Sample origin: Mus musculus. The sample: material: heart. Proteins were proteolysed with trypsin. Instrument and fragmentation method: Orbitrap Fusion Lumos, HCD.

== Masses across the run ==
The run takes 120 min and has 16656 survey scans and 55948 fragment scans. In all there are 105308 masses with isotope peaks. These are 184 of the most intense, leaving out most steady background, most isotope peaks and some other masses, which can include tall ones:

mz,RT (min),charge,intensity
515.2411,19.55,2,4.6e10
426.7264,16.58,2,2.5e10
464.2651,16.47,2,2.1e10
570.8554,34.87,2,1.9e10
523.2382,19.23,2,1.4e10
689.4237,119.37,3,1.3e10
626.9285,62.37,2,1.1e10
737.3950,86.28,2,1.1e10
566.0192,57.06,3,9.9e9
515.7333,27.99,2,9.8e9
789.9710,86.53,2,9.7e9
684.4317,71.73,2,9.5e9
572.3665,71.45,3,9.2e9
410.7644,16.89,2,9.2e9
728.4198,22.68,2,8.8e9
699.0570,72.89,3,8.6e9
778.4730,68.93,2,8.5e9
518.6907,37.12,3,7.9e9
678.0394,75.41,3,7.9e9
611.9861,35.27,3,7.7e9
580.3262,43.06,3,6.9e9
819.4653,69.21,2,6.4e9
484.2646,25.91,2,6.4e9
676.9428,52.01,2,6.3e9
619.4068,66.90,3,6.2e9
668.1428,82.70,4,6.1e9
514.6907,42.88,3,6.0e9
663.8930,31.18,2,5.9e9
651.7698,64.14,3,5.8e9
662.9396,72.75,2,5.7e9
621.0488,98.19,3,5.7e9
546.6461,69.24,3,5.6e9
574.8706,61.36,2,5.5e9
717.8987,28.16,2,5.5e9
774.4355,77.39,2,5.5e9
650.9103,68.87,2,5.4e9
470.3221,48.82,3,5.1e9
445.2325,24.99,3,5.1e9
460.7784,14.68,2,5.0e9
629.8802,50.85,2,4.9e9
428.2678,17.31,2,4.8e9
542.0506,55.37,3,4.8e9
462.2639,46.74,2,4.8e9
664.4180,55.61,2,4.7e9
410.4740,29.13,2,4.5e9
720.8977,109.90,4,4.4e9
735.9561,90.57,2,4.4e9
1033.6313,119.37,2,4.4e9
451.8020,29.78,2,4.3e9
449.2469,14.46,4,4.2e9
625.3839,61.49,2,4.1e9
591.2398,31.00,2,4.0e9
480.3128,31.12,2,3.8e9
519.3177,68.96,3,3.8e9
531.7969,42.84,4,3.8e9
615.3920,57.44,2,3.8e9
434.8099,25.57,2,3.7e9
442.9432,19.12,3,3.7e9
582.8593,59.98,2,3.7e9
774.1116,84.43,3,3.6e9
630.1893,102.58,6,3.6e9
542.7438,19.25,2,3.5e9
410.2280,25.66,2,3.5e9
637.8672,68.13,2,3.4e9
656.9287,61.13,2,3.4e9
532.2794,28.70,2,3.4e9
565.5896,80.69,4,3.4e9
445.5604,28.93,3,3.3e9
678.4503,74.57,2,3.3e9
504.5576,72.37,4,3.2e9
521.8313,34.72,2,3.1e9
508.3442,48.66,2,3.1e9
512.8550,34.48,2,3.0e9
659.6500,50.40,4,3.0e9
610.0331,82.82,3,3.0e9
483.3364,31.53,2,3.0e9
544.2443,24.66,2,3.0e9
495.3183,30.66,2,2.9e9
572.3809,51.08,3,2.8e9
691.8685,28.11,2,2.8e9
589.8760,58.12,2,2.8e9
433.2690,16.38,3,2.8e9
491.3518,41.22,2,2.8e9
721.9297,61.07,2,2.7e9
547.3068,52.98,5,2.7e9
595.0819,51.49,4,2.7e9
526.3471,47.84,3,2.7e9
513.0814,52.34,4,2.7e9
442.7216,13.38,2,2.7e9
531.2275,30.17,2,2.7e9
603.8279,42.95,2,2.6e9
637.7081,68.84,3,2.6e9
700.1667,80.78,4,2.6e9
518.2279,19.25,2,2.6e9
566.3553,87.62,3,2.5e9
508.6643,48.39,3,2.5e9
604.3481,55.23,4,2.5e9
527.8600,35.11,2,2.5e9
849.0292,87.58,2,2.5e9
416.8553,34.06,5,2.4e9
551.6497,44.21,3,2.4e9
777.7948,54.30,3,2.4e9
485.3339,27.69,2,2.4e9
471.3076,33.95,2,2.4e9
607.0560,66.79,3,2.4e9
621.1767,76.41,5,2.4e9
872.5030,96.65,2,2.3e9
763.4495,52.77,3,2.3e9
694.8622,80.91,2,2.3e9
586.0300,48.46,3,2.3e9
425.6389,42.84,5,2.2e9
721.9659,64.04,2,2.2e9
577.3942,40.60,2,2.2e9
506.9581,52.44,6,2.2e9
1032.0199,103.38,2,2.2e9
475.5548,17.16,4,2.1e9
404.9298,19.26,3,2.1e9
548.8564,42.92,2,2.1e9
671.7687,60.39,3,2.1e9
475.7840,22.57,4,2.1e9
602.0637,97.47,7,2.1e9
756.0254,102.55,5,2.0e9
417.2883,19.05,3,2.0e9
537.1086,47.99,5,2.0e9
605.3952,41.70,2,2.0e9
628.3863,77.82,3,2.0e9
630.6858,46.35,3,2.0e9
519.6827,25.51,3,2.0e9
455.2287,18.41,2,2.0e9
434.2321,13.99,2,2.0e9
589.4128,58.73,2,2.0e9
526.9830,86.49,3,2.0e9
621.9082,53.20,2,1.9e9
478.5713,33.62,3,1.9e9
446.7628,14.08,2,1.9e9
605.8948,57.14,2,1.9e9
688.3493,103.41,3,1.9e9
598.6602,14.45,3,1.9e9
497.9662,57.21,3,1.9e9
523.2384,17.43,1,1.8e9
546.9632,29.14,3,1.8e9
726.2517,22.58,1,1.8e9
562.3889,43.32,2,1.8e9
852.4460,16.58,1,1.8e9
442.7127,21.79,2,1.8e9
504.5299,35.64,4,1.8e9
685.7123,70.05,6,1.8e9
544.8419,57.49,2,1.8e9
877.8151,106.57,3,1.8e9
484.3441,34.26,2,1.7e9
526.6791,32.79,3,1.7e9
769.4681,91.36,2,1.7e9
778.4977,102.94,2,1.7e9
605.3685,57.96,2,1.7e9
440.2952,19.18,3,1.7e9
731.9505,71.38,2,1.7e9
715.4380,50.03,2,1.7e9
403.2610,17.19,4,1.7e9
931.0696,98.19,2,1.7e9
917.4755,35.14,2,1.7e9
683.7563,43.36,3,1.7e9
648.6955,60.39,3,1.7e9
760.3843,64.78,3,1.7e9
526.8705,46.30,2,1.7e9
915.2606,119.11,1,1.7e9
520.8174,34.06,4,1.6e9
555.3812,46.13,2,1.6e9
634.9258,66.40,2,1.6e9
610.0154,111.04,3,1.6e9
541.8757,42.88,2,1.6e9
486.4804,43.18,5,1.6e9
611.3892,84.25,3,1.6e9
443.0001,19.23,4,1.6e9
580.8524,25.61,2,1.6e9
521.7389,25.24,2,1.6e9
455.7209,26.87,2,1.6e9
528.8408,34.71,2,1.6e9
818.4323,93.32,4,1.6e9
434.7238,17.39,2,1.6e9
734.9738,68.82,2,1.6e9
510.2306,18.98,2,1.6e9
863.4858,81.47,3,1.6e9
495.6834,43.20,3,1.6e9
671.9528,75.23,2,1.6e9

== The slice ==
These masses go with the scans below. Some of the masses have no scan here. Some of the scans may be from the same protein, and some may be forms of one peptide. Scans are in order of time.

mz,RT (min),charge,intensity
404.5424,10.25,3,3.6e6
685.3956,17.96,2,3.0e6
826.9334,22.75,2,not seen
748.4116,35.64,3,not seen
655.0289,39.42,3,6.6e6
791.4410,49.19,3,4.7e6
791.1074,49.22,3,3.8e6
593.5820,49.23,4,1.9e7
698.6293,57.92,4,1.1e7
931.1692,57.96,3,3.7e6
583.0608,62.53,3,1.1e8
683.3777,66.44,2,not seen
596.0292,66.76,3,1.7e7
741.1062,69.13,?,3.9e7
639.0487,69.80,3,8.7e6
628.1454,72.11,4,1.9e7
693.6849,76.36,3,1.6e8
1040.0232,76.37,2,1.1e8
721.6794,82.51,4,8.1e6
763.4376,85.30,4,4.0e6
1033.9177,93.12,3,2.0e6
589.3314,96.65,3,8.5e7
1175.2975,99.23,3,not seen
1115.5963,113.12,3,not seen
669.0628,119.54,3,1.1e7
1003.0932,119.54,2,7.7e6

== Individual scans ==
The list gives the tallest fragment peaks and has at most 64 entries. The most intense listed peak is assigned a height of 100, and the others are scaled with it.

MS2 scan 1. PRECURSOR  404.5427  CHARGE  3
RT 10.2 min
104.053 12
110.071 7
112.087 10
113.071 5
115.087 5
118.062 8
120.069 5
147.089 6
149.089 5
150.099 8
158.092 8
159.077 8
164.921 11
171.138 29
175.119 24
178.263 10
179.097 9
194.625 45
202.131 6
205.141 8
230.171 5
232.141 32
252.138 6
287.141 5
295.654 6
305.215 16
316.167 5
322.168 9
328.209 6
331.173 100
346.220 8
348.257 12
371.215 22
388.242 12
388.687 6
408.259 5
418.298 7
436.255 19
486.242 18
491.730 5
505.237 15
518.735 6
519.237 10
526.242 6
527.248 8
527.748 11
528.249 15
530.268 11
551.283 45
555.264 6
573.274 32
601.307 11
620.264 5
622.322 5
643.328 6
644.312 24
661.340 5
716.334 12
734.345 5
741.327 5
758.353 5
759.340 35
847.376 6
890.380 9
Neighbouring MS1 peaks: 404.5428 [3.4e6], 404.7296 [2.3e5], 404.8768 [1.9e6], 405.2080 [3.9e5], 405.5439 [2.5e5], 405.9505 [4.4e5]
Proposed peptide: (+304.21)-MDASDRGR
Confidence: high
Other contenders: none
Source protein: Aldehyde dehydrogenase, mitochondrial (Aldh2, P47738)
What each peak is:
* 175.119 = y1 +R
* 232.141 = y2 +G
* 388.242 = y3 +R
* 194.625 = y3^2
* 252.138 = y4^2 +D
* 295.654 = y5^2 +S
* 661.340 = y6 +A
* 331.173 = y6^2
* 388.687 = y7^2 +D
* 436.255 = b1 +(+304.21)-M
* 551.283 = b2 +D
* 622.322 = b3 +A
* 158.092 = y1-NH3
* 371.215 = y3-NH3
* 486.242 = y4-NH3
* 573.274 = y5-NH3
* 287.141 = y5-NH3^2
* 643.328 = y6-H2O
* 644.312 = y6-NH3
* 322.168 = y6-H2O^2
* 758.353 = y7-H2O
* 759.340 = y7-NH3
* 408.259 = a1
* 159.077 = AS internal
* 104.053 = immonium M
* 112.087 = immonium R-NH3
* 305.215 = whole tag

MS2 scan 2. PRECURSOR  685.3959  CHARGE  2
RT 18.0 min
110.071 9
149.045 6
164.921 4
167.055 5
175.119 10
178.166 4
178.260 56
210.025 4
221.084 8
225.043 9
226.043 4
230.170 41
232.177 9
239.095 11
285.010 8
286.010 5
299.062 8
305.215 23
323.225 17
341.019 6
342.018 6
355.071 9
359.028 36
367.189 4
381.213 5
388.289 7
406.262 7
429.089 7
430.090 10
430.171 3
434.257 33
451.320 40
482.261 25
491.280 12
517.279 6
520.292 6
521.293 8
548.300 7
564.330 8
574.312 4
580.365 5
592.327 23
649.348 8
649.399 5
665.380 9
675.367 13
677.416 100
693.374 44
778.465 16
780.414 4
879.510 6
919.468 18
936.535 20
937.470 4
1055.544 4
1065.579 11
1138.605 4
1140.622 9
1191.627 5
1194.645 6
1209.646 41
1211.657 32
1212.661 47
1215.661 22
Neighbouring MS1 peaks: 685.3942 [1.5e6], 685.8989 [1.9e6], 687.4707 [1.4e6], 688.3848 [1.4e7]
Proposed peptide: (+304.21)-ESATPEK(+304.21)
Confidence: medium
Other contenders: none
What each peak is:
* 451.320 = y1 +K(+304.21)
* 580.365 = y2 +E
* 677.416 = y3 +P
* 778.465 = y4 +T
* 936.535 = y6 +SA
* 434.257 = b1 +(+304.21)-E
* 521.293 = b2 +S
* 592.327 = b3 +A
* 693.374 = b4 +T
* 919.468 = b6 +PE
* 574.312 = b3-H2O
* 675.367 = b4-H2O
* 406.262 = a1
* 564.330 = a3
* 665.380 = a4
* 305.215 = whole tag

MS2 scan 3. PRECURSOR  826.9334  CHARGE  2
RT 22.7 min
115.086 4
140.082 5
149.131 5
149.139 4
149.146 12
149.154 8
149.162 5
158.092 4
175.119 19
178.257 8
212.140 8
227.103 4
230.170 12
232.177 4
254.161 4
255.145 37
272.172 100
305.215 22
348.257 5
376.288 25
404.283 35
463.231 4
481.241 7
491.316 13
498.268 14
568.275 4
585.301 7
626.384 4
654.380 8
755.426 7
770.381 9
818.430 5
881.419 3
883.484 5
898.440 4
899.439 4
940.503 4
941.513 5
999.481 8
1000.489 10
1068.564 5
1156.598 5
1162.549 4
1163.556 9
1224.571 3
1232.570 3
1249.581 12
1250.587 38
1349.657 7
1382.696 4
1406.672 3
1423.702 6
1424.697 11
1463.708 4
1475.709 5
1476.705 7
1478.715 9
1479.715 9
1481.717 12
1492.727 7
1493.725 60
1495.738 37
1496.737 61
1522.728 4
Proposed peptide: (+304.21)-VSYTQGQSPEPR
Confidence: high
Other contenders: none
Source protein: UPF0598 protein C8orf82 homolog (Q8VE95)
What each peak is:
* 175.119 = y1 +R
* 272.172 = y2 +P
* 498.268 = y4 +PE
* 585.301 = y5 +S
* 770.381 = y7 +GQ
* 898.440 = y8 +Q
* 999.481 = y9 +T
* 1162.549 = y10 +Y
* 1249.581 = y11 +S
* 404.283 = b1 +(+304.21)-V
* 491.316 = b2 +S
* 654.380 = b3 +Y
* 755.426 = b4 +T
* 883.484 = b5 +Q
* 940.503 = b6 +G
* 1068.564 = b7 +Q
* 158.092 = y1-NH3
* 254.161 = y2-H2O
* 255.145 = y2-NH3
* 481.241 = y4-NH3
* 568.275 = y5-NH3
* 881.419 = y8-NH3
* 376.288 = a1
* 626.384 = a3
* 227.103 = PE internal
* 305.215 = whole tag
* 899.439 = y8 13C
* 941.513 = b6 13C

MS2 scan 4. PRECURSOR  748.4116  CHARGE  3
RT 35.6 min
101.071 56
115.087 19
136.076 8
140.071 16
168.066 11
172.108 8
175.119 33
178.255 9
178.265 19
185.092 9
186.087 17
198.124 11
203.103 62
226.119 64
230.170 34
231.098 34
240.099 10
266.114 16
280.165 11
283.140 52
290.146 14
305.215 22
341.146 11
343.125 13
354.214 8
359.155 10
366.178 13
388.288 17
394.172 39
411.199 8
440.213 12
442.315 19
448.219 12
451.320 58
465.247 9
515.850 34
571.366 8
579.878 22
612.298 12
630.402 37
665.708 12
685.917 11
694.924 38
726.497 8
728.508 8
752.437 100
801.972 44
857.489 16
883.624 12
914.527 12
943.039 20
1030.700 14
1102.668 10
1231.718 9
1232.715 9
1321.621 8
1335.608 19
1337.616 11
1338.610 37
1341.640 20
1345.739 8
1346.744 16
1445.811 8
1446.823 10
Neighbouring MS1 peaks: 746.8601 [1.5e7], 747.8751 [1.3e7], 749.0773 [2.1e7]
Proposed peptide: TEQGPQVDETQFK(+304.21)K(+304.21)
Confidence: high
Other contenders: none
Source protein: Aldehyde dehydrogenase, mitochondrial (Aldh2, P47738)
What each peak is:
* 451.320 = y1 +K(+304.21)
* 883.624 = y2 +K(+304.21)
* 442.315 = y2^2
* 1030.700 = y3 +F
* 515.850 = y3^2
* 579.878 = y4^2 +Q
* 630.402 = y5^2 +T
* 694.924 = y6^2 +E
* 752.437 = y7^2 +D
* 801.972 = y8^2 +V
* 914.527 = y10^2 +PQ
* 943.039 = y11^2 +G
* 231.098 = b2 +TE
* 359.155 = b3 +Q
* 571.366 = y4-NH3^2
* 685.917 = y6-H2O^2
* 857.489 = y9-NH3^2
* 341.146 = b3-H2O
* 203.103 = a2
* 186.087 = QG internal
* 198.124 = PQ-CO internal
* 226.119 = PQ internal
* 283.140 = QGP internal
* 411.199 = QGPQ internal
* 440.213 = PQVD internal
* 101.071 = immonium Q
* 305.215 = whole tag

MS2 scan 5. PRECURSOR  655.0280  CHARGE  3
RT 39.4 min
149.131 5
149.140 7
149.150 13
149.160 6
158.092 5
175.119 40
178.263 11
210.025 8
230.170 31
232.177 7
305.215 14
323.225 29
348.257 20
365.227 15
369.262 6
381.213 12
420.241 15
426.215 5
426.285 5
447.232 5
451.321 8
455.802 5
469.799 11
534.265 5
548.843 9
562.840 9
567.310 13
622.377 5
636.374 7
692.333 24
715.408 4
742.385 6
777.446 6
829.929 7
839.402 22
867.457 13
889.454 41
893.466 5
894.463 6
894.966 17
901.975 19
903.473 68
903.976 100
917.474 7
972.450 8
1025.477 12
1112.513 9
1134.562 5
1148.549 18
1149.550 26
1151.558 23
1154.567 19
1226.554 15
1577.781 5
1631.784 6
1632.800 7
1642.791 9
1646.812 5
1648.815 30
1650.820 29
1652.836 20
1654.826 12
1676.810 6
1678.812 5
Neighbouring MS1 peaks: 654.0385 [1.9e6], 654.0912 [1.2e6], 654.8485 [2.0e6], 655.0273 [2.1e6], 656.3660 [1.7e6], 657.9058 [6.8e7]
Proposed peptide: (+304.21)-K(+304.21)NSWFGTSGSQR
Confidence: high
Other contenders: none
Source protein: Serine protease HTRA2, mitochondrial (Htra2, Q9JIY5)
What each peak is:
* 175.119 = y1 +R
* 447.232 = y4 +GSQ
* 534.265 = y5 +S
* 692.333 = y7 +GT
* 839.402 = y8 +F
* 1025.477 = y9 +W
* 1112.513 = y10 +S
* 1226.554 = y11 +N
* 369.262 = b1^2 +(+304.21)-K(+304.21)
* 426.285 = b2^2 +N
* 469.799 = b3^2 +S
* 562.840 = b4^2 +W
* 636.374 = b5^2 +F
* 715.408 = b7^2 +GT
* 158.092 = y1-NH3
* 305.215 = whole tag

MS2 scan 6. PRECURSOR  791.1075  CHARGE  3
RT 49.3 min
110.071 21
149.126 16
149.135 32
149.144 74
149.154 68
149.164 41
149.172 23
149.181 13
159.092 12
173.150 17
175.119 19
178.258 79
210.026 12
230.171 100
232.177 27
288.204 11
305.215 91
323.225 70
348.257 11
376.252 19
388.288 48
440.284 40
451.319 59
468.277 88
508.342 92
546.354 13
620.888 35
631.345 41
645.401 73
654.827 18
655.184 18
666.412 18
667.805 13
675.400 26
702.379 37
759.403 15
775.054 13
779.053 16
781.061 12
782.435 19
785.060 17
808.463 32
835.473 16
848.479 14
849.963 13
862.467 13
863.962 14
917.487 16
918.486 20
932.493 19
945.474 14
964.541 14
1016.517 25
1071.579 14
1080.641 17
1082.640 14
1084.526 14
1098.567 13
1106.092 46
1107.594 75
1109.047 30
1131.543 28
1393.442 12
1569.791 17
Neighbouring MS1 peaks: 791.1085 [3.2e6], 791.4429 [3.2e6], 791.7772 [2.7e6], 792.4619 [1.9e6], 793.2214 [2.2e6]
Proposed peptide: (+304.21)-YYAGWADK(+304.21)YHGK(+304.21)
Confidence: high
Other contenders: none
Source protein: Aldehyde dehydrogenase, mitochondrial (Aldh2, P47738)
What each peak is:
* 451.319 = y1 +K(+304.21)
* 508.342 = y2 +G
* 645.401 = y3 +H
* 808.463 = y4 +Y
* 620.888 = y5^2 +K(+304.21)
* 835.473 = y9^2
* 468.277 = b1 +(+304.21)-Y
* 631.345 = b2 +Y
* 702.379 = b3 +A
* 759.403 = b4 +G
* 945.474 = b5 +W
* 1016.517 = b6 +A
* 1131.543 = b7 +D
* 782.435 = b8^2 +K(+304.21)
* 863.962 = b9^2 +Y
* 932.493 = b10^2 +H
* 862.467 = y10-NH3^2
* 440.284 = a1
* 917.487 = a5
* 110.071 = immonium H
* 159.092 = immonium W
* 305.215 = whole tag

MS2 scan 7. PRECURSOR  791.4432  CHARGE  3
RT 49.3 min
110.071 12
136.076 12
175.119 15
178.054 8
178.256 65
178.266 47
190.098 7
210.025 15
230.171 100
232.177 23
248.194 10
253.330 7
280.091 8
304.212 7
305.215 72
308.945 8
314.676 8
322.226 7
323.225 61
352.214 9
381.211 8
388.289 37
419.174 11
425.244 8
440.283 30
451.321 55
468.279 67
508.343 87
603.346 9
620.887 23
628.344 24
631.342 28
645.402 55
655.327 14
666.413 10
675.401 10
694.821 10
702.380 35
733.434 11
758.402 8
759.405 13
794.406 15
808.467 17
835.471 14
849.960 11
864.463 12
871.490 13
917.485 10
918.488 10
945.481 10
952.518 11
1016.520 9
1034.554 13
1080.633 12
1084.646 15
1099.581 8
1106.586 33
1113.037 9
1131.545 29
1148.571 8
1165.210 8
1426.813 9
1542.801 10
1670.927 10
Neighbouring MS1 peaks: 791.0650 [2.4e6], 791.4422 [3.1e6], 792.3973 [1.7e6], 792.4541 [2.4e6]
Proposed peptide: (+304.21)-YYAGWADK(+304.21)YHGK(+304.21) picked at isotope +1
Confidence: high
Other contenders: none
Source protein: Aldehyde dehydrogenase, mitochondrial (Aldh2, P47738)
What each peak is:
* 451.321 = y1 +K(+304.21)
* 508.343 = y2 +G
* 645.402 = y3 +H
* 808.467 = y4 +Y
* 620.887 = y5^2 +K(+304.21)
* 835.471 = y9^2
* 952.518 = y11^2 +YA
* 468.279 = b1 +(+304.21)-Y
* 631.342 = b2 +Y
* 702.380 = b3 +A
* 759.405 = b4 +G
* 945.481 = b5 +W
* 1016.520 = b6 +A
* 1131.545 = b7 +D
* 440.283 = a1
* 603.346 = a2
* 917.485 = a5
* 733.434 = K(+304.21)YH internal
* 110.071 = immonium H
* 136.076 = immonium Y
* 305.215 = whole tag
* 918.488 = a5 13C

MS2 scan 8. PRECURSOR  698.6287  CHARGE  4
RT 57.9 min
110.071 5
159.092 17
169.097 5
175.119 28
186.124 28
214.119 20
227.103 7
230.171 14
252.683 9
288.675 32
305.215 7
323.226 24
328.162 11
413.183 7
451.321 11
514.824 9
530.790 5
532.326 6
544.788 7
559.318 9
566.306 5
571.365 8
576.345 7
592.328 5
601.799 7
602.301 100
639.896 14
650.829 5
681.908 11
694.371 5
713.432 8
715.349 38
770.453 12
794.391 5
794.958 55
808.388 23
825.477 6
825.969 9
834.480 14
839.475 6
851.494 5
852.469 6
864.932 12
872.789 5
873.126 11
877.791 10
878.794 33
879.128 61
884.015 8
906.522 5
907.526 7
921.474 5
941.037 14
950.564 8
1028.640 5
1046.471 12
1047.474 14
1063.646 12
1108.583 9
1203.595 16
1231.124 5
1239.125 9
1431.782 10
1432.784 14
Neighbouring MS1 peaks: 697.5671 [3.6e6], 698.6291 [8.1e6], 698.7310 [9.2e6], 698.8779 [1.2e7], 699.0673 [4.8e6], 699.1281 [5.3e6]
Proposed peptide: (+304.21)-RDPTANEDPEWILVEK(+304.21)DR
Confidence: high
Other contenders: none
Source protein: Reticulocalbin-2 (Rcn2, Q8BP92)
What each peak is:
* 175.119 = y1 +R
* 851.494 = y4 +EK(+304.21)D
* 950.564 = y5 +V
* 1063.646 = y6 +L
* 532.326 = y6^2
* 681.908 = y8^2 +WI
* 794.958 = y10^2 +PE
* 852.469 = y11^2 +D
* 1108.583 = y16^2
* 576.345 = b2 +(+304.21)-RD
* 288.675 = b2^2
* 544.788 = b7^2
* 1203.595 = b8 +D
* 602.301 = b8^2
* 650.829 = b9^2 +P
* 715.349 = b10^2 +E
* 808.388 = b11^2 +W
* 864.932 = b12^2 +I
* 921.474 = b13^2 +L
* 873.126 = b17^3
* 559.318 = b2-NH3
* 694.371 = precursor-NH3^4
* 227.103 = PE internal
* 413.183 = PEW internal
* 159.092 = immonium W
* 305.215 = whole tag

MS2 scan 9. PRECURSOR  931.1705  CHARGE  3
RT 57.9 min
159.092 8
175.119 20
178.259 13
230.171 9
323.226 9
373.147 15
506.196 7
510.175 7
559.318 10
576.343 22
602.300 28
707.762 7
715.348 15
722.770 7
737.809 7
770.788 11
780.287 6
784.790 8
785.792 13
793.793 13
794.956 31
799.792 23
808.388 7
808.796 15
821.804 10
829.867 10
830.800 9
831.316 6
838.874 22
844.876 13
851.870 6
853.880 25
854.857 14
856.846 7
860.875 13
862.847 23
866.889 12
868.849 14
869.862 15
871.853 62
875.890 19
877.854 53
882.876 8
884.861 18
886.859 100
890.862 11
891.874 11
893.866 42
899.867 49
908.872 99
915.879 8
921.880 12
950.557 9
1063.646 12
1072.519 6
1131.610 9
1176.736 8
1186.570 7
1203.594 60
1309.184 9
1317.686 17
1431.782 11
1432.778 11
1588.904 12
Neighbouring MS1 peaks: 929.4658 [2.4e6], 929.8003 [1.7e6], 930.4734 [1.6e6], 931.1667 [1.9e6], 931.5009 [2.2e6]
The same neutral mass as scan 8, at another charge and at about the same time. Shared peaks include that scan's b8, b8^2, b10^2, b11^2, y1, y5, y6 and y10^2.
Proposed peptide: (+304.21)-RDPTANEDPEWILVEK(+304.21)DR
Confidence: fairly high
Other contenders: none
Source protein: Reticulocalbin-2 (Rcn2, Q8BP92)
What each peak is:
* 175.119 = y1 +R
* 950.557 = y5
* 1063.646 = y6 +L
* 1176.736 = y7 +I
* 1588.904 = y10 +PEW
* 794.956 = y10^2
* 576.343 = b2 +(+304.21)-RD
* 1203.594 = b8
* 602.300 = b8^2
* 715.348 = b10^2 +PE
* 808.388 = b11^2 +W
* 1309.184 = b17^2
* 559.318 = b2-NH3
* 1186.570 = b8-NH3
* 159.092 = immonium W

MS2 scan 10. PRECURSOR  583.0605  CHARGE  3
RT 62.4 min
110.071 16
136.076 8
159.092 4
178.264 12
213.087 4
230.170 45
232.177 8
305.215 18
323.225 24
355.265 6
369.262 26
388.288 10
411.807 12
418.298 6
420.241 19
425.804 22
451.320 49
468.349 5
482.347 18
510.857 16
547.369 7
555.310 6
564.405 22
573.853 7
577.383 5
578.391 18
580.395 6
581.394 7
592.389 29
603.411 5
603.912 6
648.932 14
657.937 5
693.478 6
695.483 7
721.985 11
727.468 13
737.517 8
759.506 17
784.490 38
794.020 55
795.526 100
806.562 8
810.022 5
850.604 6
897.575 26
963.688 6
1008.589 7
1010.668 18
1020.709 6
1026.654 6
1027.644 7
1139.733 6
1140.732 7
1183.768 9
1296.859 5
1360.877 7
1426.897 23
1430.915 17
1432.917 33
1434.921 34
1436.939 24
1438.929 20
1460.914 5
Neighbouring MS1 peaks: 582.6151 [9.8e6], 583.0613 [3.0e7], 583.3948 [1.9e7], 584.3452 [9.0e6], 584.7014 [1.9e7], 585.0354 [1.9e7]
Proposed peptide: (+304.21)-K(+304.21)ILGYIK(+304.21)
Confidence: fairly high
Other contenders: (+304.21)-K(+304.21)LLGYLK(+304.21), very low
Source protein: Aldehyde dehydrogenase, mitochondrial (Aldh2, P47738) (or a close relative)
What each peak is, taking the likeliest candidate:
* 451.320 = y1 +K(+304.21)
* 564.405 = y2 +I
* 727.468 = y3 +Y
* 784.490 = y4 +G
* 897.575 = y5 +L
* 1010.668 = y6 +I
* 737.517 = b1 +(+304.21)-K(+304.21)
* 369.262 = b1^2
* 850.604 = b2 +I
* 425.804 = b2^2
* 963.688 = b3 +L
* 482.347 = b3^2
* 1020.709 = b4 +G
* 510.857 = b4^2
* 1183.768 = b5 +Y
* 592.389 = b5^2
* 1296.859 = b6 +I
* 648.932 = b6^2
* 577.383 = precursor-NH3^3
* 136.076 = immonium Y
* 305.215 = whole tag

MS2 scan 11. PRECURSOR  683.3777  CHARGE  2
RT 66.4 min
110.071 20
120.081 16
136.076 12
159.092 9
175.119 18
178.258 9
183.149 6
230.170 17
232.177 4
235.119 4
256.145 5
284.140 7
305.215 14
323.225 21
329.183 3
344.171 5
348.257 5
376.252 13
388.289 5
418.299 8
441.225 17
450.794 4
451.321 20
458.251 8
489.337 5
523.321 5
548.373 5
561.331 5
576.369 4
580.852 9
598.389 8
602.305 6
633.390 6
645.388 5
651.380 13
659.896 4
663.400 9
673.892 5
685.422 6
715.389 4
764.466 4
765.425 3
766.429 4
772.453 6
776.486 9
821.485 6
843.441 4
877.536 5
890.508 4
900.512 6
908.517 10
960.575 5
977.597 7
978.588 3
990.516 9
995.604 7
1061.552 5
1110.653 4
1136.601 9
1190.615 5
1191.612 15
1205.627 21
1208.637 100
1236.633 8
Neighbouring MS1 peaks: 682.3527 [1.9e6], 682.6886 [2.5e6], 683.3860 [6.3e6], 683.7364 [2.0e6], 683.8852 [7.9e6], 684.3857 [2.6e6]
Proposed peptide: (+304.21)-AFQLGSPWR
Confidence: medium
Other contenders: (+304.21)-AFQIGSPWR, very low
Source protein: Aldehyde dehydrogenase, mitochondrial (Aldh2, P47738) (or a close relative)
What each peak is, taking the likeliest candidate:
* 175.119 = y1 +R
* 458.251 = y3 +PW
* 602.305 = y5 +GS
* 715.389 = y6 +L
* 843.441 = y7 +Q
* 990.516 = y8 +F
* 376.252 = b1 +(+304.21)-A
* 523.321 = b2 +F
* 651.380 = b3 +Q
* 764.466 = b4 +L
* 821.485 = b5 +G
* 908.517 = b6 +S
* 344.171 = y2-NH3
* 441.225 = y3-NH3
* 890.508 = b6-H2O
* 348.257 = a1
* 120.081 = immonium F
* 159.092 = immonium W
* 305.215 = whole tag

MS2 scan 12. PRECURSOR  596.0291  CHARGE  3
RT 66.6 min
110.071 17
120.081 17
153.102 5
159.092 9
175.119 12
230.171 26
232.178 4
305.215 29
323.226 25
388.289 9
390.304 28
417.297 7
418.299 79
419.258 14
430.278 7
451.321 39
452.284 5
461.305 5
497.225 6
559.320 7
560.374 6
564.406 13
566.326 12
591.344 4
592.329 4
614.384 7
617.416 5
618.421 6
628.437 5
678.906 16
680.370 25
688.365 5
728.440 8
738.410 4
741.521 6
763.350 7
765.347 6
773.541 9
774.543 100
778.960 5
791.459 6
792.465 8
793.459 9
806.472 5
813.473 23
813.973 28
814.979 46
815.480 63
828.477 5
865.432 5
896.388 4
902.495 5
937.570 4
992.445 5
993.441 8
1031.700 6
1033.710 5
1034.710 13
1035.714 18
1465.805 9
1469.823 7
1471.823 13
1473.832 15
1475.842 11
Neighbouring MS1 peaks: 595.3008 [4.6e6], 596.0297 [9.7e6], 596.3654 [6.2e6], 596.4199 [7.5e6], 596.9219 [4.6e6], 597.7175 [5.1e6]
Proposed peptide: (+304.21)-FK(+304.21)TIEEVVGR
Confidence: fairly high
Other contenders: none
Source protein: Aldehyde dehydrogenase, mitochondrial (Aldh2, P47738)
What each peak is:
* 175.119 = y1 +R
* 430.278 = y4 +VVG
* 559.320 = y5 +E
* 688.365 = y6 +E
* 902.495 = y8 +TI
* 452.284 = b1 +(+304.21)-F
* 614.384 = b5^2
* 678.906 = b6^2 +E
* 728.440 = b7^2 +V
* 120.081 = immonium F
* 305.215 = whole tag

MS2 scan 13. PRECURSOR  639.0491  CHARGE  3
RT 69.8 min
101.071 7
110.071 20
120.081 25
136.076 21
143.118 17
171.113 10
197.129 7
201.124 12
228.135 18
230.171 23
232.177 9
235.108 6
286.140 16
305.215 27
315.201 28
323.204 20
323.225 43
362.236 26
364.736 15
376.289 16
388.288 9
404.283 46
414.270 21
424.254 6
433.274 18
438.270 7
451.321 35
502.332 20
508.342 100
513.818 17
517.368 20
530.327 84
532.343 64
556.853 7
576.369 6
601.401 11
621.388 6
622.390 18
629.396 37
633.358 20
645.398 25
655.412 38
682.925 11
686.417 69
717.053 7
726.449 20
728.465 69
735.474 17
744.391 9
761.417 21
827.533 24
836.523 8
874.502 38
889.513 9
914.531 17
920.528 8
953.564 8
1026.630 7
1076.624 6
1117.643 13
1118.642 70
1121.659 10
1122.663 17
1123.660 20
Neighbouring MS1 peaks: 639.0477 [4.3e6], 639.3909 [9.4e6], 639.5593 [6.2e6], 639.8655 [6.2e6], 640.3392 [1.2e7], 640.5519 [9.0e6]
Proposed peptide: (+304.21)-QVPVVQAYAFGK(+304.21)
Confidence: high
Other contenders: none
Source protein: 5'-nucleotidase (Nt5e, Q61503)
What each peak is:
* 451.321 = y1 +K(+304.21)
* 508.342 = y2 +G
* 655.412 = y3 +F
* 726.449 = y4 +A
* 889.513 = y5 +Y
* 433.274 = b1 +(+304.21)-Q
* 532.343 = b2 +V
* 629.396 = b3 +P
* 728.465 = b4 +V
* 827.533 = b5 +V
* 1026.630 = b7 +QA
* 601.401 = a3
* 424.254 = PVVQ internal
* 101.071 = immonium Q
* 120.081 = immonium F
* 136.076 = immonium Y
* 305.215 = whole tag

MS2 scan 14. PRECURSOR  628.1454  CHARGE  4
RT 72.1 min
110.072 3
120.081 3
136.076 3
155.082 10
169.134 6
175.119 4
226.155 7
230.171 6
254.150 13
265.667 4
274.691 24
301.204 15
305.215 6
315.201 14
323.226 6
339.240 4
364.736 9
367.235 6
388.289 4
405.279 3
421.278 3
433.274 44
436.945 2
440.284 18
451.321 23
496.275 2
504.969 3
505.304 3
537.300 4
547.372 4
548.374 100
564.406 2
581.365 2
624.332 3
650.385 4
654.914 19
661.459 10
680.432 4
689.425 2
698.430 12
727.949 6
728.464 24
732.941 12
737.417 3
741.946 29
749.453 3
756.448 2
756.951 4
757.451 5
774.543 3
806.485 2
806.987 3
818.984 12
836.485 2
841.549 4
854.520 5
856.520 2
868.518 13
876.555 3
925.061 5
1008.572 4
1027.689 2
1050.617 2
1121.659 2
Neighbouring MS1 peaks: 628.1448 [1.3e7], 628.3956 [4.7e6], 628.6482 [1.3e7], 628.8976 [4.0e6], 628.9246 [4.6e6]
Proposed peptide: QAK(+304.21)TLNSAANK(+304.21)LIPK(+304.21)
Confidence: low
Other contenders: none
Source protein: Protein RUFY3 (Rufy3, Q9D394), if the peptide is right
What each peak is:
* 451.321 = y1 +K(+304.21)
* 548.374 = y2 +P
* 274.691 = y2^2
* 661.459 = y3 +I
* 774.543 = y4 +L
* 367.235 = b4^2
* 868.518 = b11^2
* 925.061 = b12^2 +L
* 689.425 = AANK(+304.21) internal
* 305.215 = whole tag

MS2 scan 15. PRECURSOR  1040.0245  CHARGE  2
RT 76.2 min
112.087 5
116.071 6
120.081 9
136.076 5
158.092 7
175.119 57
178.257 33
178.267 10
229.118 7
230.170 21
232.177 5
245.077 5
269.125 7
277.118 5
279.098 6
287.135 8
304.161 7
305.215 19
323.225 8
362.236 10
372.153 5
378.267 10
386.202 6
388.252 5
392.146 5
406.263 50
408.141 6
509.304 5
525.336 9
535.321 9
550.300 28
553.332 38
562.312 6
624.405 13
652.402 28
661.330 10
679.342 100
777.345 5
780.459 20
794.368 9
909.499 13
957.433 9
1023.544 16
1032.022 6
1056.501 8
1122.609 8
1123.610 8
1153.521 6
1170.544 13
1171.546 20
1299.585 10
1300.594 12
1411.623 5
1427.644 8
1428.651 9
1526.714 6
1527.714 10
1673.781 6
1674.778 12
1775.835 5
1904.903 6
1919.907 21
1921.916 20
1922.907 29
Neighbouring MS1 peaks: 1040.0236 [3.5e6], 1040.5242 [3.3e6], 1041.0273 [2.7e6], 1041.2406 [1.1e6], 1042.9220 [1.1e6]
Proposed peptide: (+304.21)-TFVQENVYDEFVER
Confidence: high
Other contenders: none
Source protein: Aldehyde dehydrogenase, mitochondrial (Aldh2, P47738)
What each peak is:
* 175.119 = y1 +R
* 304.161 = y2 +E
* 550.300 = y4 +FV
* 679.342 = y5 +E
* 794.368 = y6 +D
* 957.433 = y7 +Y
* 1056.501 = y8 +V
* 1170.544 = y9 +N
* 1299.585 = y10 +E
* 1427.644 = y11 +Q
* 1526.714 = y12 +V
* 1673.781 = y13 +F
* 406.263 = b1 +(+304.21)-T
* 553.332 = b2 +F
* 652.402 = b3 +V
* 780.459 = b4 +Q
* 909.499 = b5 +E
* 1023.544 = b6 +N
* 1122.609 = b7 +V
* 158.092 = y1-NH3
* 287.135 = y2-NH3
* 386.202 = y3-NH3
* 661.330 = y5-H2O
* 777.345 = y6-NH3
* 1153.521 = y9-NH3
* 535.321 = b2-H2O
* 378.267 = a1
* 525.336 = a2
* 624.405 = a3
* 229.118 = VE internal
* 245.077 = DE internal
* 277.118 = EF internal
* 279.098 = YD internal
* 372.153 = QEN internal
* 392.146 = DEF internal
* 408.141 = YDE internal
* 112.087 = immonium R-NH3
* 120.081 = immonium F
* 136.076 = immonium Y
* 305.215 = whole tag
* 1123.610 = b7 13C
* 1300.594 = y10 13C
* 1428.651 = y11 13C
* 1527.714 = y12 13C

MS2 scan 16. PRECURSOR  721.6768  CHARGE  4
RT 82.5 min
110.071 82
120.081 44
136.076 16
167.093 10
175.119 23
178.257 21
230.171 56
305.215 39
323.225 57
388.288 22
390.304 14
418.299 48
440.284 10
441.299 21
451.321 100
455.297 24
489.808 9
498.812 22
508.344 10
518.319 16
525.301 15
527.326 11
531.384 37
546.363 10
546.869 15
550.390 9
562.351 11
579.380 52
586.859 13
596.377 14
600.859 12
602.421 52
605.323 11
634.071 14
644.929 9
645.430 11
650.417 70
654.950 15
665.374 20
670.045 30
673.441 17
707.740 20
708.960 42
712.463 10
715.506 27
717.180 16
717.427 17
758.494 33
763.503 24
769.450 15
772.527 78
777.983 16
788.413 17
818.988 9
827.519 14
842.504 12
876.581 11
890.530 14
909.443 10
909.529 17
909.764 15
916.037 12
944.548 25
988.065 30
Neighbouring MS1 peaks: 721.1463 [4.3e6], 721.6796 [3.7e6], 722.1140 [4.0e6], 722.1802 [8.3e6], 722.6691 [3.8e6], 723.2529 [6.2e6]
Proposed peptide: (+304.21)-IIALGHSGFEMDK(+304.21)LIAQK(+304.21)
Confidence: fairly high
Other contenders: none
Source protein: 5'-nucleotidase (Nt5e, Q61503)
What each peak is:
* 451.321 = y1 +K(+304.21)
* 579.380 = y2 +Q
* 650.417 = y3 +A
* 763.503 = y4 +I
* 876.581 = y5 +L
* 654.950 = y6^2 +K(+304.21)
* 712.463 = y7^2 +D
* 777.983 = y8^2 +M
* 842.504 = y9^2 +E
* 916.037 = y10^2 +F
* 944.548 = y11^2 +G
* 988.065 = y12^2 +S
* 418.299 = b1 +(+304.21)-I
* 531.384 = b2 +I
* 602.421 = b3 +A
* 715.506 = b4 +L
* 772.527 = b5 +G
* 455.297 = b6^2 +H
* 498.812 = b7^2 +S
* 527.326 = b8^2 +G
* 600.859 = b9^2 +F
* 665.374 = b10^2 +E
* 788.413 = b12^2 +MD
* 670.045 = b13^3 +K(+304.21)
* 707.740 = b14^3 +L
* 562.351 = y2-NH3
* 489.808 = b7-H2O^2
* 518.319 = b8-H2O^2
* 390.304 = a1
* 717.180 = precursor-H2O^4
* 717.427 = precursor-NH3^4
* 110.071 = immonium H
* 120.081 = immonium F
* 305.215 = whole tag

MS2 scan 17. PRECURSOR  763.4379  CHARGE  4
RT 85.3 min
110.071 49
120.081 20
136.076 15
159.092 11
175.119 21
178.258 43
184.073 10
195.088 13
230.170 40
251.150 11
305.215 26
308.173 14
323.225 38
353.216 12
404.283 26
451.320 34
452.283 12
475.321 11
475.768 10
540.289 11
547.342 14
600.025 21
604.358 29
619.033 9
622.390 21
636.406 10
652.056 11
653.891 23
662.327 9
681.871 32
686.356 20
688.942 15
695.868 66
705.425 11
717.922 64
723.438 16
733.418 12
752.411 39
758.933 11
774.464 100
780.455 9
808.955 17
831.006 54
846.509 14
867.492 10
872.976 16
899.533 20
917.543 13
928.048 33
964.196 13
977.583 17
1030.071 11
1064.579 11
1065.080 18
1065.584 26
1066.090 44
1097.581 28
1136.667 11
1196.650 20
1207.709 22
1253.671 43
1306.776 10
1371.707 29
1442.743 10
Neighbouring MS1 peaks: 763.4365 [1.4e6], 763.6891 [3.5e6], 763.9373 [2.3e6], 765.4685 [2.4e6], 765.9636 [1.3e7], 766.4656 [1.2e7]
Proposed peptide: (+304.21)-VAFTGSTEVGHLIQVAAGSSNLK(+304.21)R
Confidence: high
Other contenders: none
Source protein: Aldehyde dehydrogenase, mitochondrial (Aldh2, P47738)
What each peak is:
* 175.119 = y1 +R
* 1136.667 = y8
* 1207.709 = y9 +A
* 604.358 = y9^2
* 1306.776 = y10 +V
* 653.891 = y10^2
* 717.922 = y11^2 +Q
* 774.464 = y12^2 +I
* 831.006 = y13^2 +L
* 899.533 = y14^2 +H
* 600.025 = y14^3
* 928.048 = y15^2 +G
* 619.033 = y15^3
* 977.583 = y16^2 +V
* 652.056 = y16^3
* 404.283 = b1 +(+304.21)-V
* 475.321 = b2 +A
* 622.390 = b3 +F
* 723.438 = b4 +T
* 780.455 = b5 +G
* 867.492 = b6 +S
* 1097.581 = b8 +TE
* 1196.650 = b9 +V
* 1253.671 = b10 +G
* 695.868 = b11^2 +H
* 752.411 = b12^2 +L
* 808.955 = b13^2 +I
* 872.976 = b14^2 +Q
* 1065.584 = b19^2
* 705.425 = b4-H2O
* 758.933 = precursor-H2O^4
* 195.088 = GH internal
* 251.150 = HL internal
* 308.173 = GHL internal
* 110.071 = immonium H
* 120.081 = immonium F
* 305.215 = whole tag
* 1066.090 = b19^2 13C

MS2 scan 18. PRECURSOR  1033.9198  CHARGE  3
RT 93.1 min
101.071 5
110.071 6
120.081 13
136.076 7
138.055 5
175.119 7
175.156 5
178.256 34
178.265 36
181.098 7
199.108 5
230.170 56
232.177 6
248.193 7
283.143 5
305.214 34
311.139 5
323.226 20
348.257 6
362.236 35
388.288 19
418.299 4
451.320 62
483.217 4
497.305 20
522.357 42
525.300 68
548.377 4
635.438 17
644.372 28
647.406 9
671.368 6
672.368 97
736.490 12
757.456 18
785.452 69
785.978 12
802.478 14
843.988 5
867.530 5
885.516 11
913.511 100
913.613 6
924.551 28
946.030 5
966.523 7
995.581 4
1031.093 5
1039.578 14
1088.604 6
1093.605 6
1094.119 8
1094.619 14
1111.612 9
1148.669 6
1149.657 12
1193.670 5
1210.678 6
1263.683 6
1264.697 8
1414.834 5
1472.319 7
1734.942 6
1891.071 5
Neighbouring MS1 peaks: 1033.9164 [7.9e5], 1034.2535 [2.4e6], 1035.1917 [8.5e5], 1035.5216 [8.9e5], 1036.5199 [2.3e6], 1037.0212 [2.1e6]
Proposed peptide: (+304.21)-GYFIQPTVFGDVK(+304.21)DGMTIAK(+304.21)
Confidence: high
Other contenders: none
Source protein: Aldehyde dehydrogenase, mitochondrial (Aldh2, P47738)
What each peak is:
* 451.320 = y1 +K(+304.21)
* 522.357 = y2 +A
* 635.438 = y3 +I
* 736.490 = y4 +T
* 867.530 = y5 +M
* 924.551 = y6 +G
* 1039.578 = y7 +D
* 785.978 = y9^2 +VK(+304.21)
* 1094.119 = y15^2
* 362.236 = b1 +(+304.21)-G
* 525.300 = b2 +Y
* 672.368 = b3 +F
* 785.452 = b4 +I
* 913.511 = b5 +Q
* 1111.612 = b7 +PT
* 1210.678 = b8 +V
* 1031.093 = b13^2
* 1088.604 = b14^2 +D
* 1093.605 = b7-H2O
* 497.305 = a2
* 644.372 = a3
* 757.456 = a4
* 885.516 = a5
* 181.098 = PT-H2O internal
* 199.108 = PT internal
* 283.143 = YF-CO internal
* 311.139 = YF internal
* 647.406 = DVK(+304.21) internal
* 101.071 = immonium Q
* 120.081 = immonium F
* 136.076 = immonium Y
* 305.214 = whole tag
* 1094.619 = y15^2 13C

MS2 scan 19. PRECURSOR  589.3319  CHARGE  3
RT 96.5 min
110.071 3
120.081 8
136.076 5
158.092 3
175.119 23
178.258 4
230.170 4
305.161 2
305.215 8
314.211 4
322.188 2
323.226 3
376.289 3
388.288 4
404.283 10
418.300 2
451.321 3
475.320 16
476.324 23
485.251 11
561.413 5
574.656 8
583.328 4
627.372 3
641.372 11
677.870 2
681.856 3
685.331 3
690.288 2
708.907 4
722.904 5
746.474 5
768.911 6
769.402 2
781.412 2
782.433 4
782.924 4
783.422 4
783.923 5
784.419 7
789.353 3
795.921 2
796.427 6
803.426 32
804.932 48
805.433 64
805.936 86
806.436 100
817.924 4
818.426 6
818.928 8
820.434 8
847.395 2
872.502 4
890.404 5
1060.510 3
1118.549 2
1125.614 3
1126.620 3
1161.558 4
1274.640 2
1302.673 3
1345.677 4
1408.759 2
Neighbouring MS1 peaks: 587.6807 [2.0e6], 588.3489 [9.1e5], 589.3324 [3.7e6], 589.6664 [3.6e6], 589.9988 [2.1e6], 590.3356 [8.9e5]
Proposed peptide: (+304.21)-VNAGALSAHRYFR
Confidence: medium
Other contenders: (+304.21)-VANGALSAHRYFR, very low
Source protein: Actin-related protein 6 (Actr6, Q9D864), if the peptide is right
What each peak is, taking the likeliest candidate:
* 175.119 = y1 +R
* 322.188 = y2 +F
* 485.251 = y3 +Y
* 681.856 = y12^2
* 404.283 = b1 +(+304.21)-V
* 641.372 = b10^2
* 722.904 = b11^2 +Y
* 158.092 = y1-NH3
* 305.161 = y2-NH3
* 1345.677 = y12-NH3
* 376.289 = a1
* 583.328 = precursor-H2O^3
* 110.071 = immonium H
* 120.081 = immonium F
* 136.076 = immonium Y
* 305.215 = whole tag

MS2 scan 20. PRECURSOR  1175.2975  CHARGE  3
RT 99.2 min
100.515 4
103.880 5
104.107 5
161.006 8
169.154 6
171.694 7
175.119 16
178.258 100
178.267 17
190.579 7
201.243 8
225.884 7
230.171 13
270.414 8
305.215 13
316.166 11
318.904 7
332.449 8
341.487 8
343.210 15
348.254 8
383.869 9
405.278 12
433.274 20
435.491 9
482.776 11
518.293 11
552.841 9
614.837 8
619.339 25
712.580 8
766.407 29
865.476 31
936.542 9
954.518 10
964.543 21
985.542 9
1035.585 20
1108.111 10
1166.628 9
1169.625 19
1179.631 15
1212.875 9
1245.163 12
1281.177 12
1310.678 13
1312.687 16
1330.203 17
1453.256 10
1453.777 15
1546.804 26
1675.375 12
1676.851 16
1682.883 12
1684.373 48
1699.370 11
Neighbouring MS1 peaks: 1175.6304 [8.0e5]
Proposed peptide: (+304.21)-QGEFVVAMGSPFALQNTITSGIVSSAQRPAR
Confidence: fairly high
Other contenders: none
Source protein: Serine protease HTRA2, mitochondrial (Htra2, Q9JIY5)
What each peak is:
* 175.119 = y1 +R
* 343.210 = y3 +PA
* 614.837 = y12^2
* 985.542 = y19^2
* 1179.631 = y23^2
* 1245.163 = y24^2 +M
* 1330.203 = y26^2 +VA
* 1453.256 = y28^2 +FV
* 433.274 = b1 +(+304.21)-Q
* 619.339 = b3 +GE
* 766.407 = b4 +F
* 865.476 = b5 +V
* 964.543 = b6 +V
* 1035.585 = b7 +A
* 1166.628 = b8 +M
* 1310.678 = b10 +GS
* 1675.375 = b30^2
* 954.518 = y9-NH3
* 1312.687 = y13-NH3
* 405.278 = a1
* 936.542 = a6
* 1169.625 = precursor-NH3^3
* 316.166 = PFA internal
* 305.215 = whole tag

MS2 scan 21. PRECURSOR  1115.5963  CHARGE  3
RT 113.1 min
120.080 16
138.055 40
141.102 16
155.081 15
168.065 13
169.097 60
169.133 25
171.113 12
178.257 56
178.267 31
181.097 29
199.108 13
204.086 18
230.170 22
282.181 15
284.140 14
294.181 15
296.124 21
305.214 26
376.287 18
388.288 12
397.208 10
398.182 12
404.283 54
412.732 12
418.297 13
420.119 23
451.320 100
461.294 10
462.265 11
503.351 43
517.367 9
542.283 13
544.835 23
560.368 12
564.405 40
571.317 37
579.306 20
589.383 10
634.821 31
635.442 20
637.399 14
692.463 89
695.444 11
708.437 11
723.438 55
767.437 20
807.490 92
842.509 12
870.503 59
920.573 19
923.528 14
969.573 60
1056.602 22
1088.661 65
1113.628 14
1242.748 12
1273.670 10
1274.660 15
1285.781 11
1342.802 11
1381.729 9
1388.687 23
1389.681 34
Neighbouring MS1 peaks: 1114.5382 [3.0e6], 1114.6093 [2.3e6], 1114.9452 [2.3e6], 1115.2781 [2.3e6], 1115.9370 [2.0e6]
Proposed peptide: (+304.21)-HEPVGVC(+57.02)GQIIPWNFPLLM(+15.99)QAWK(+304.21)
Confidence: fairly high
Other contenders: none
Source protein: Aldehyde dehydrogenase, mitochondrial (Aldh2, P47738)
What each peak is:
* 451.320 = y1 +K(+304.21)
* 637.399 = y2 +W
* 708.437 = y3 +A
* 571.317 = b2 +(+304.21)-HE
* 767.437 = b4 +PV
* 412.732 = b5^2 +G
* 923.528 = b6 +V
* 462.265 = b6^2
* 542.283 = b7^2 +C(+57.02)
* 634.821 = b9^2 +GQ
* 1381.729 = b10 +I
* 1242.748 = y8-CH4SO
* 120.080 = immonium F
* 305.214 = whole tag

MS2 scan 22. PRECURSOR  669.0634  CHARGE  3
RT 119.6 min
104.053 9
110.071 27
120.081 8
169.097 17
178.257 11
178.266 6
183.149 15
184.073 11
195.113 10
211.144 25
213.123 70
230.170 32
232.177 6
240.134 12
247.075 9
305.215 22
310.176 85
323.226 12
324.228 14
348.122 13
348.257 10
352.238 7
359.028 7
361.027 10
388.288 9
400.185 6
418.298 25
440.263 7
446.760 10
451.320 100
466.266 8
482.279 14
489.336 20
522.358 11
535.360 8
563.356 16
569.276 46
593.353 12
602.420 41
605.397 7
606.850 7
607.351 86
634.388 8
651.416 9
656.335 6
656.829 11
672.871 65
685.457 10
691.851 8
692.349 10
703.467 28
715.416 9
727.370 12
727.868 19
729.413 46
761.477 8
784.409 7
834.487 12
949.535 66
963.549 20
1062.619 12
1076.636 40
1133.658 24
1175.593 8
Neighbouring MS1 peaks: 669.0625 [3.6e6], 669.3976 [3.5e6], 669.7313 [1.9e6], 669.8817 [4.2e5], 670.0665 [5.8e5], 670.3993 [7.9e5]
Proposed peptide: (+304.21)-IALTMDLAPLLPAAPPP
Confidence: high
Other contenders: none
Source protein: UPF0598 protein C8orf82 homolog (Q8VE95)
What each peak is:
* 213.123 = y2 +PP
* 310.176 = y3 +P
* 418.298 = b1 +(+304.21)-I
* 489.336 = b2 +A
* 602.420 = b3 +L
* 703.467 = b4 +T
* 949.535 = b6 +MD
* 1062.619 = b7 +L
* 1133.658 = b8 +A
* 195.113 = y2-H2O
* 685.457 = b4-H2O
* 240.134 = PAA internal
* 324.228 = PLL internal
* 348.122 = TMD internal
* 563.356 = PLLPAA internal
* 104.053 = immonium M
* 305.215 = whole tag

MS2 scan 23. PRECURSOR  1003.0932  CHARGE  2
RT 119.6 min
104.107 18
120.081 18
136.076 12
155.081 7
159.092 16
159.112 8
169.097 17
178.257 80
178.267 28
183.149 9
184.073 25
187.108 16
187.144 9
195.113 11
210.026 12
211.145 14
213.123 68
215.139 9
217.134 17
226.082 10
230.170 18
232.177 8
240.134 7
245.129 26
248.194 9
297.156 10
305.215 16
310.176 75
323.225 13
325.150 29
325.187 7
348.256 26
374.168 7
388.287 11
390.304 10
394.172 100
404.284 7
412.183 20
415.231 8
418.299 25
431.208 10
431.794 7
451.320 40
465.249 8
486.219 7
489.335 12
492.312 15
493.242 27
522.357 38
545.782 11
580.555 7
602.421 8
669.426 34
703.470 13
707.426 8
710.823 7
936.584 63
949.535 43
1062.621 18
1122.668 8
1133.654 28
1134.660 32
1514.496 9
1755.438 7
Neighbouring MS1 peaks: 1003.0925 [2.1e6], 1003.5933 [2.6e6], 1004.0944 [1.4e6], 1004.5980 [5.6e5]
Same neutral mass as scan 22, at another charge and at about the same time. Recurring here: that scan's b2, b3, b4, b6, b7, b8, y2 and y3.
Proposed peptide: (+304.21)-IALTMDLAPLLPAAPPP
Confidence: high
Other contenders: none
Source protein: UPF0598 protein C8orf82 homolog (Q8VE95)
What each peak is:
* 213.123 = y2 +PP
* 310.176 = y3 +P
* 418.299 = b1 +(+304.21)-I
* 489.335 = b2 +A
* 602.421 = b3 +L
* 703.470 = b4 +T
* 949.535 = b6 +MD
* 1062.621 = b7 +L
* 1133.654 = b8 +A
* 195.113 = y2-H2O
* 390.304 = a1
* 240.134 = PAA internal
* 305.215 = whole tag
* 1134.660 = b8 13C

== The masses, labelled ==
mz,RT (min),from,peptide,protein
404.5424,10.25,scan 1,(+304.21)-MDASDRGR,Aldh2
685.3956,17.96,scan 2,(+304.21)-ESATPEK(+304.21) (uncertain),-
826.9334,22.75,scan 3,(+304.21)-VSYTQGQSPEPR,UPF0598 protein C8orf82 homolog (Q8VE95)
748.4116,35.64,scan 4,TEQGPQVDETQFK(+304.21)K(+304.21),Aldh2
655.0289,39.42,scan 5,(+304.21)-K(+304.21)NSWFGTSGSQR,Htra2
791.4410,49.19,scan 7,(+304.21)-YYAGWADK(+304.21)YHGK(+304.21) picked at isotope +1,Aldh2
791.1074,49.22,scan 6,(+304.21)-YYAGWADK(+304.21)YHGK(+304.21),Aldh2
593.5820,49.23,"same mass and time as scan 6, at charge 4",(+304.21)-YYAGWADK(+304.21)YHGK(+304.21),Aldh2
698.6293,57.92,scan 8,(+304.21)-RDPTANEDPEWILVEK(+304.21)DR,Rcn2
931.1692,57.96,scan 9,(+304.21)-RDPTANEDPEWILVEK(+304.21)DR,Rcn2
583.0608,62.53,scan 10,(+304.21)-K(+304.21)ILGYIK(+304.21),Aldh2 (or a close relative)
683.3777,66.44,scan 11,(+304.21)-AFQLGSPWR (I or L uncertain),Aldh2 (or a close relative)
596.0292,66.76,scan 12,(+304.21)-FK(+304.21)TIEEVVGR,Aldh2
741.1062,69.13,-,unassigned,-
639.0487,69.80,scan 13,(+304.21)-QVPVVQAYAFGK(+304.21),Nt5e
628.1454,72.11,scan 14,QAK(+304.21)TLNSAANK(+304.21)LIPK(+304.21) (uncertain),"Rufy3, if the peptide is right"
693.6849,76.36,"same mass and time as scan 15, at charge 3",(+304.21)-TFVQENVYDEFVER,Aldh2
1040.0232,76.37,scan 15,(+304.21)-TFVQENVYDEFVER,Aldh2
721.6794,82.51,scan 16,(+304.21)-IIALGHSGFEMDK(+304.21)LIAQK(+304.21),Nt5e
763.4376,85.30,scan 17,(+304.21)-VAFTGSTEVGHLIQVAAGSSNLK(+304.21)R,Aldh2
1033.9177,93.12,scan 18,(+304.21)-GYFIQPTVFGDVK(+304.21)DGMTIAK(+304.21),Aldh2
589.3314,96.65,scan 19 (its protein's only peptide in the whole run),(+304.21)-VNAGALSAHRYFR (uncertain),"Actr6, if the peptide is right (rests on one peptide)"
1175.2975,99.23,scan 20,(+304.21)-QGEFVVAMGSPFALQNTITSGIVSSAQRPAR,Htra2
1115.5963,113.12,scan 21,(+304.21)-HEPVGVC(+57.02)GQIIPWNFPLLM(+15.99)QAWK(+304.21),Aldh2
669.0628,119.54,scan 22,(+304.21)-IALTMDLAPLLPAAPPP,UPF0598 protein C8orf82 homolog (Q8VE95)
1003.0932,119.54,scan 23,(+304.21)-IALTMDLAPLLPAAPPP,UPF0598 protein C8orf82 homolog (Q8VE95)

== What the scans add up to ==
- Scans 1, 4, 6, 7, 10, 11, 12, 15, 17, 18 and 21: 10 peptides of Aldehyde dehydrogenase, mitochondrial (Aldh2, P47738). These scans cover residues 88-96, 98-105, 150-161, 175-197, 260-283, 327-340, 358-377, 397-416 and 429-438 of its 519 residues. 2 of the peptides could also come from a close relative.
- Scans 3, 22 and 23: 2 peptides of UPF0598 protein C8orf82 homolog (Q8VE95). These scans cover residues 30-41 and 202-218 of its 218 residues.
- Scans 5 and 20: 2 peptides of Serine protease HTRA2, mitochondrial (Htra2, Q9JIY5). These scans cover residues 253-283 and 348-359 of its 458 residues.
- Scans 13 and 16: 2 peptides of 5'-nucleotidase (Nt5e, Q61503). These scans cover residues 217-234 and 276-287 of its 576 residues.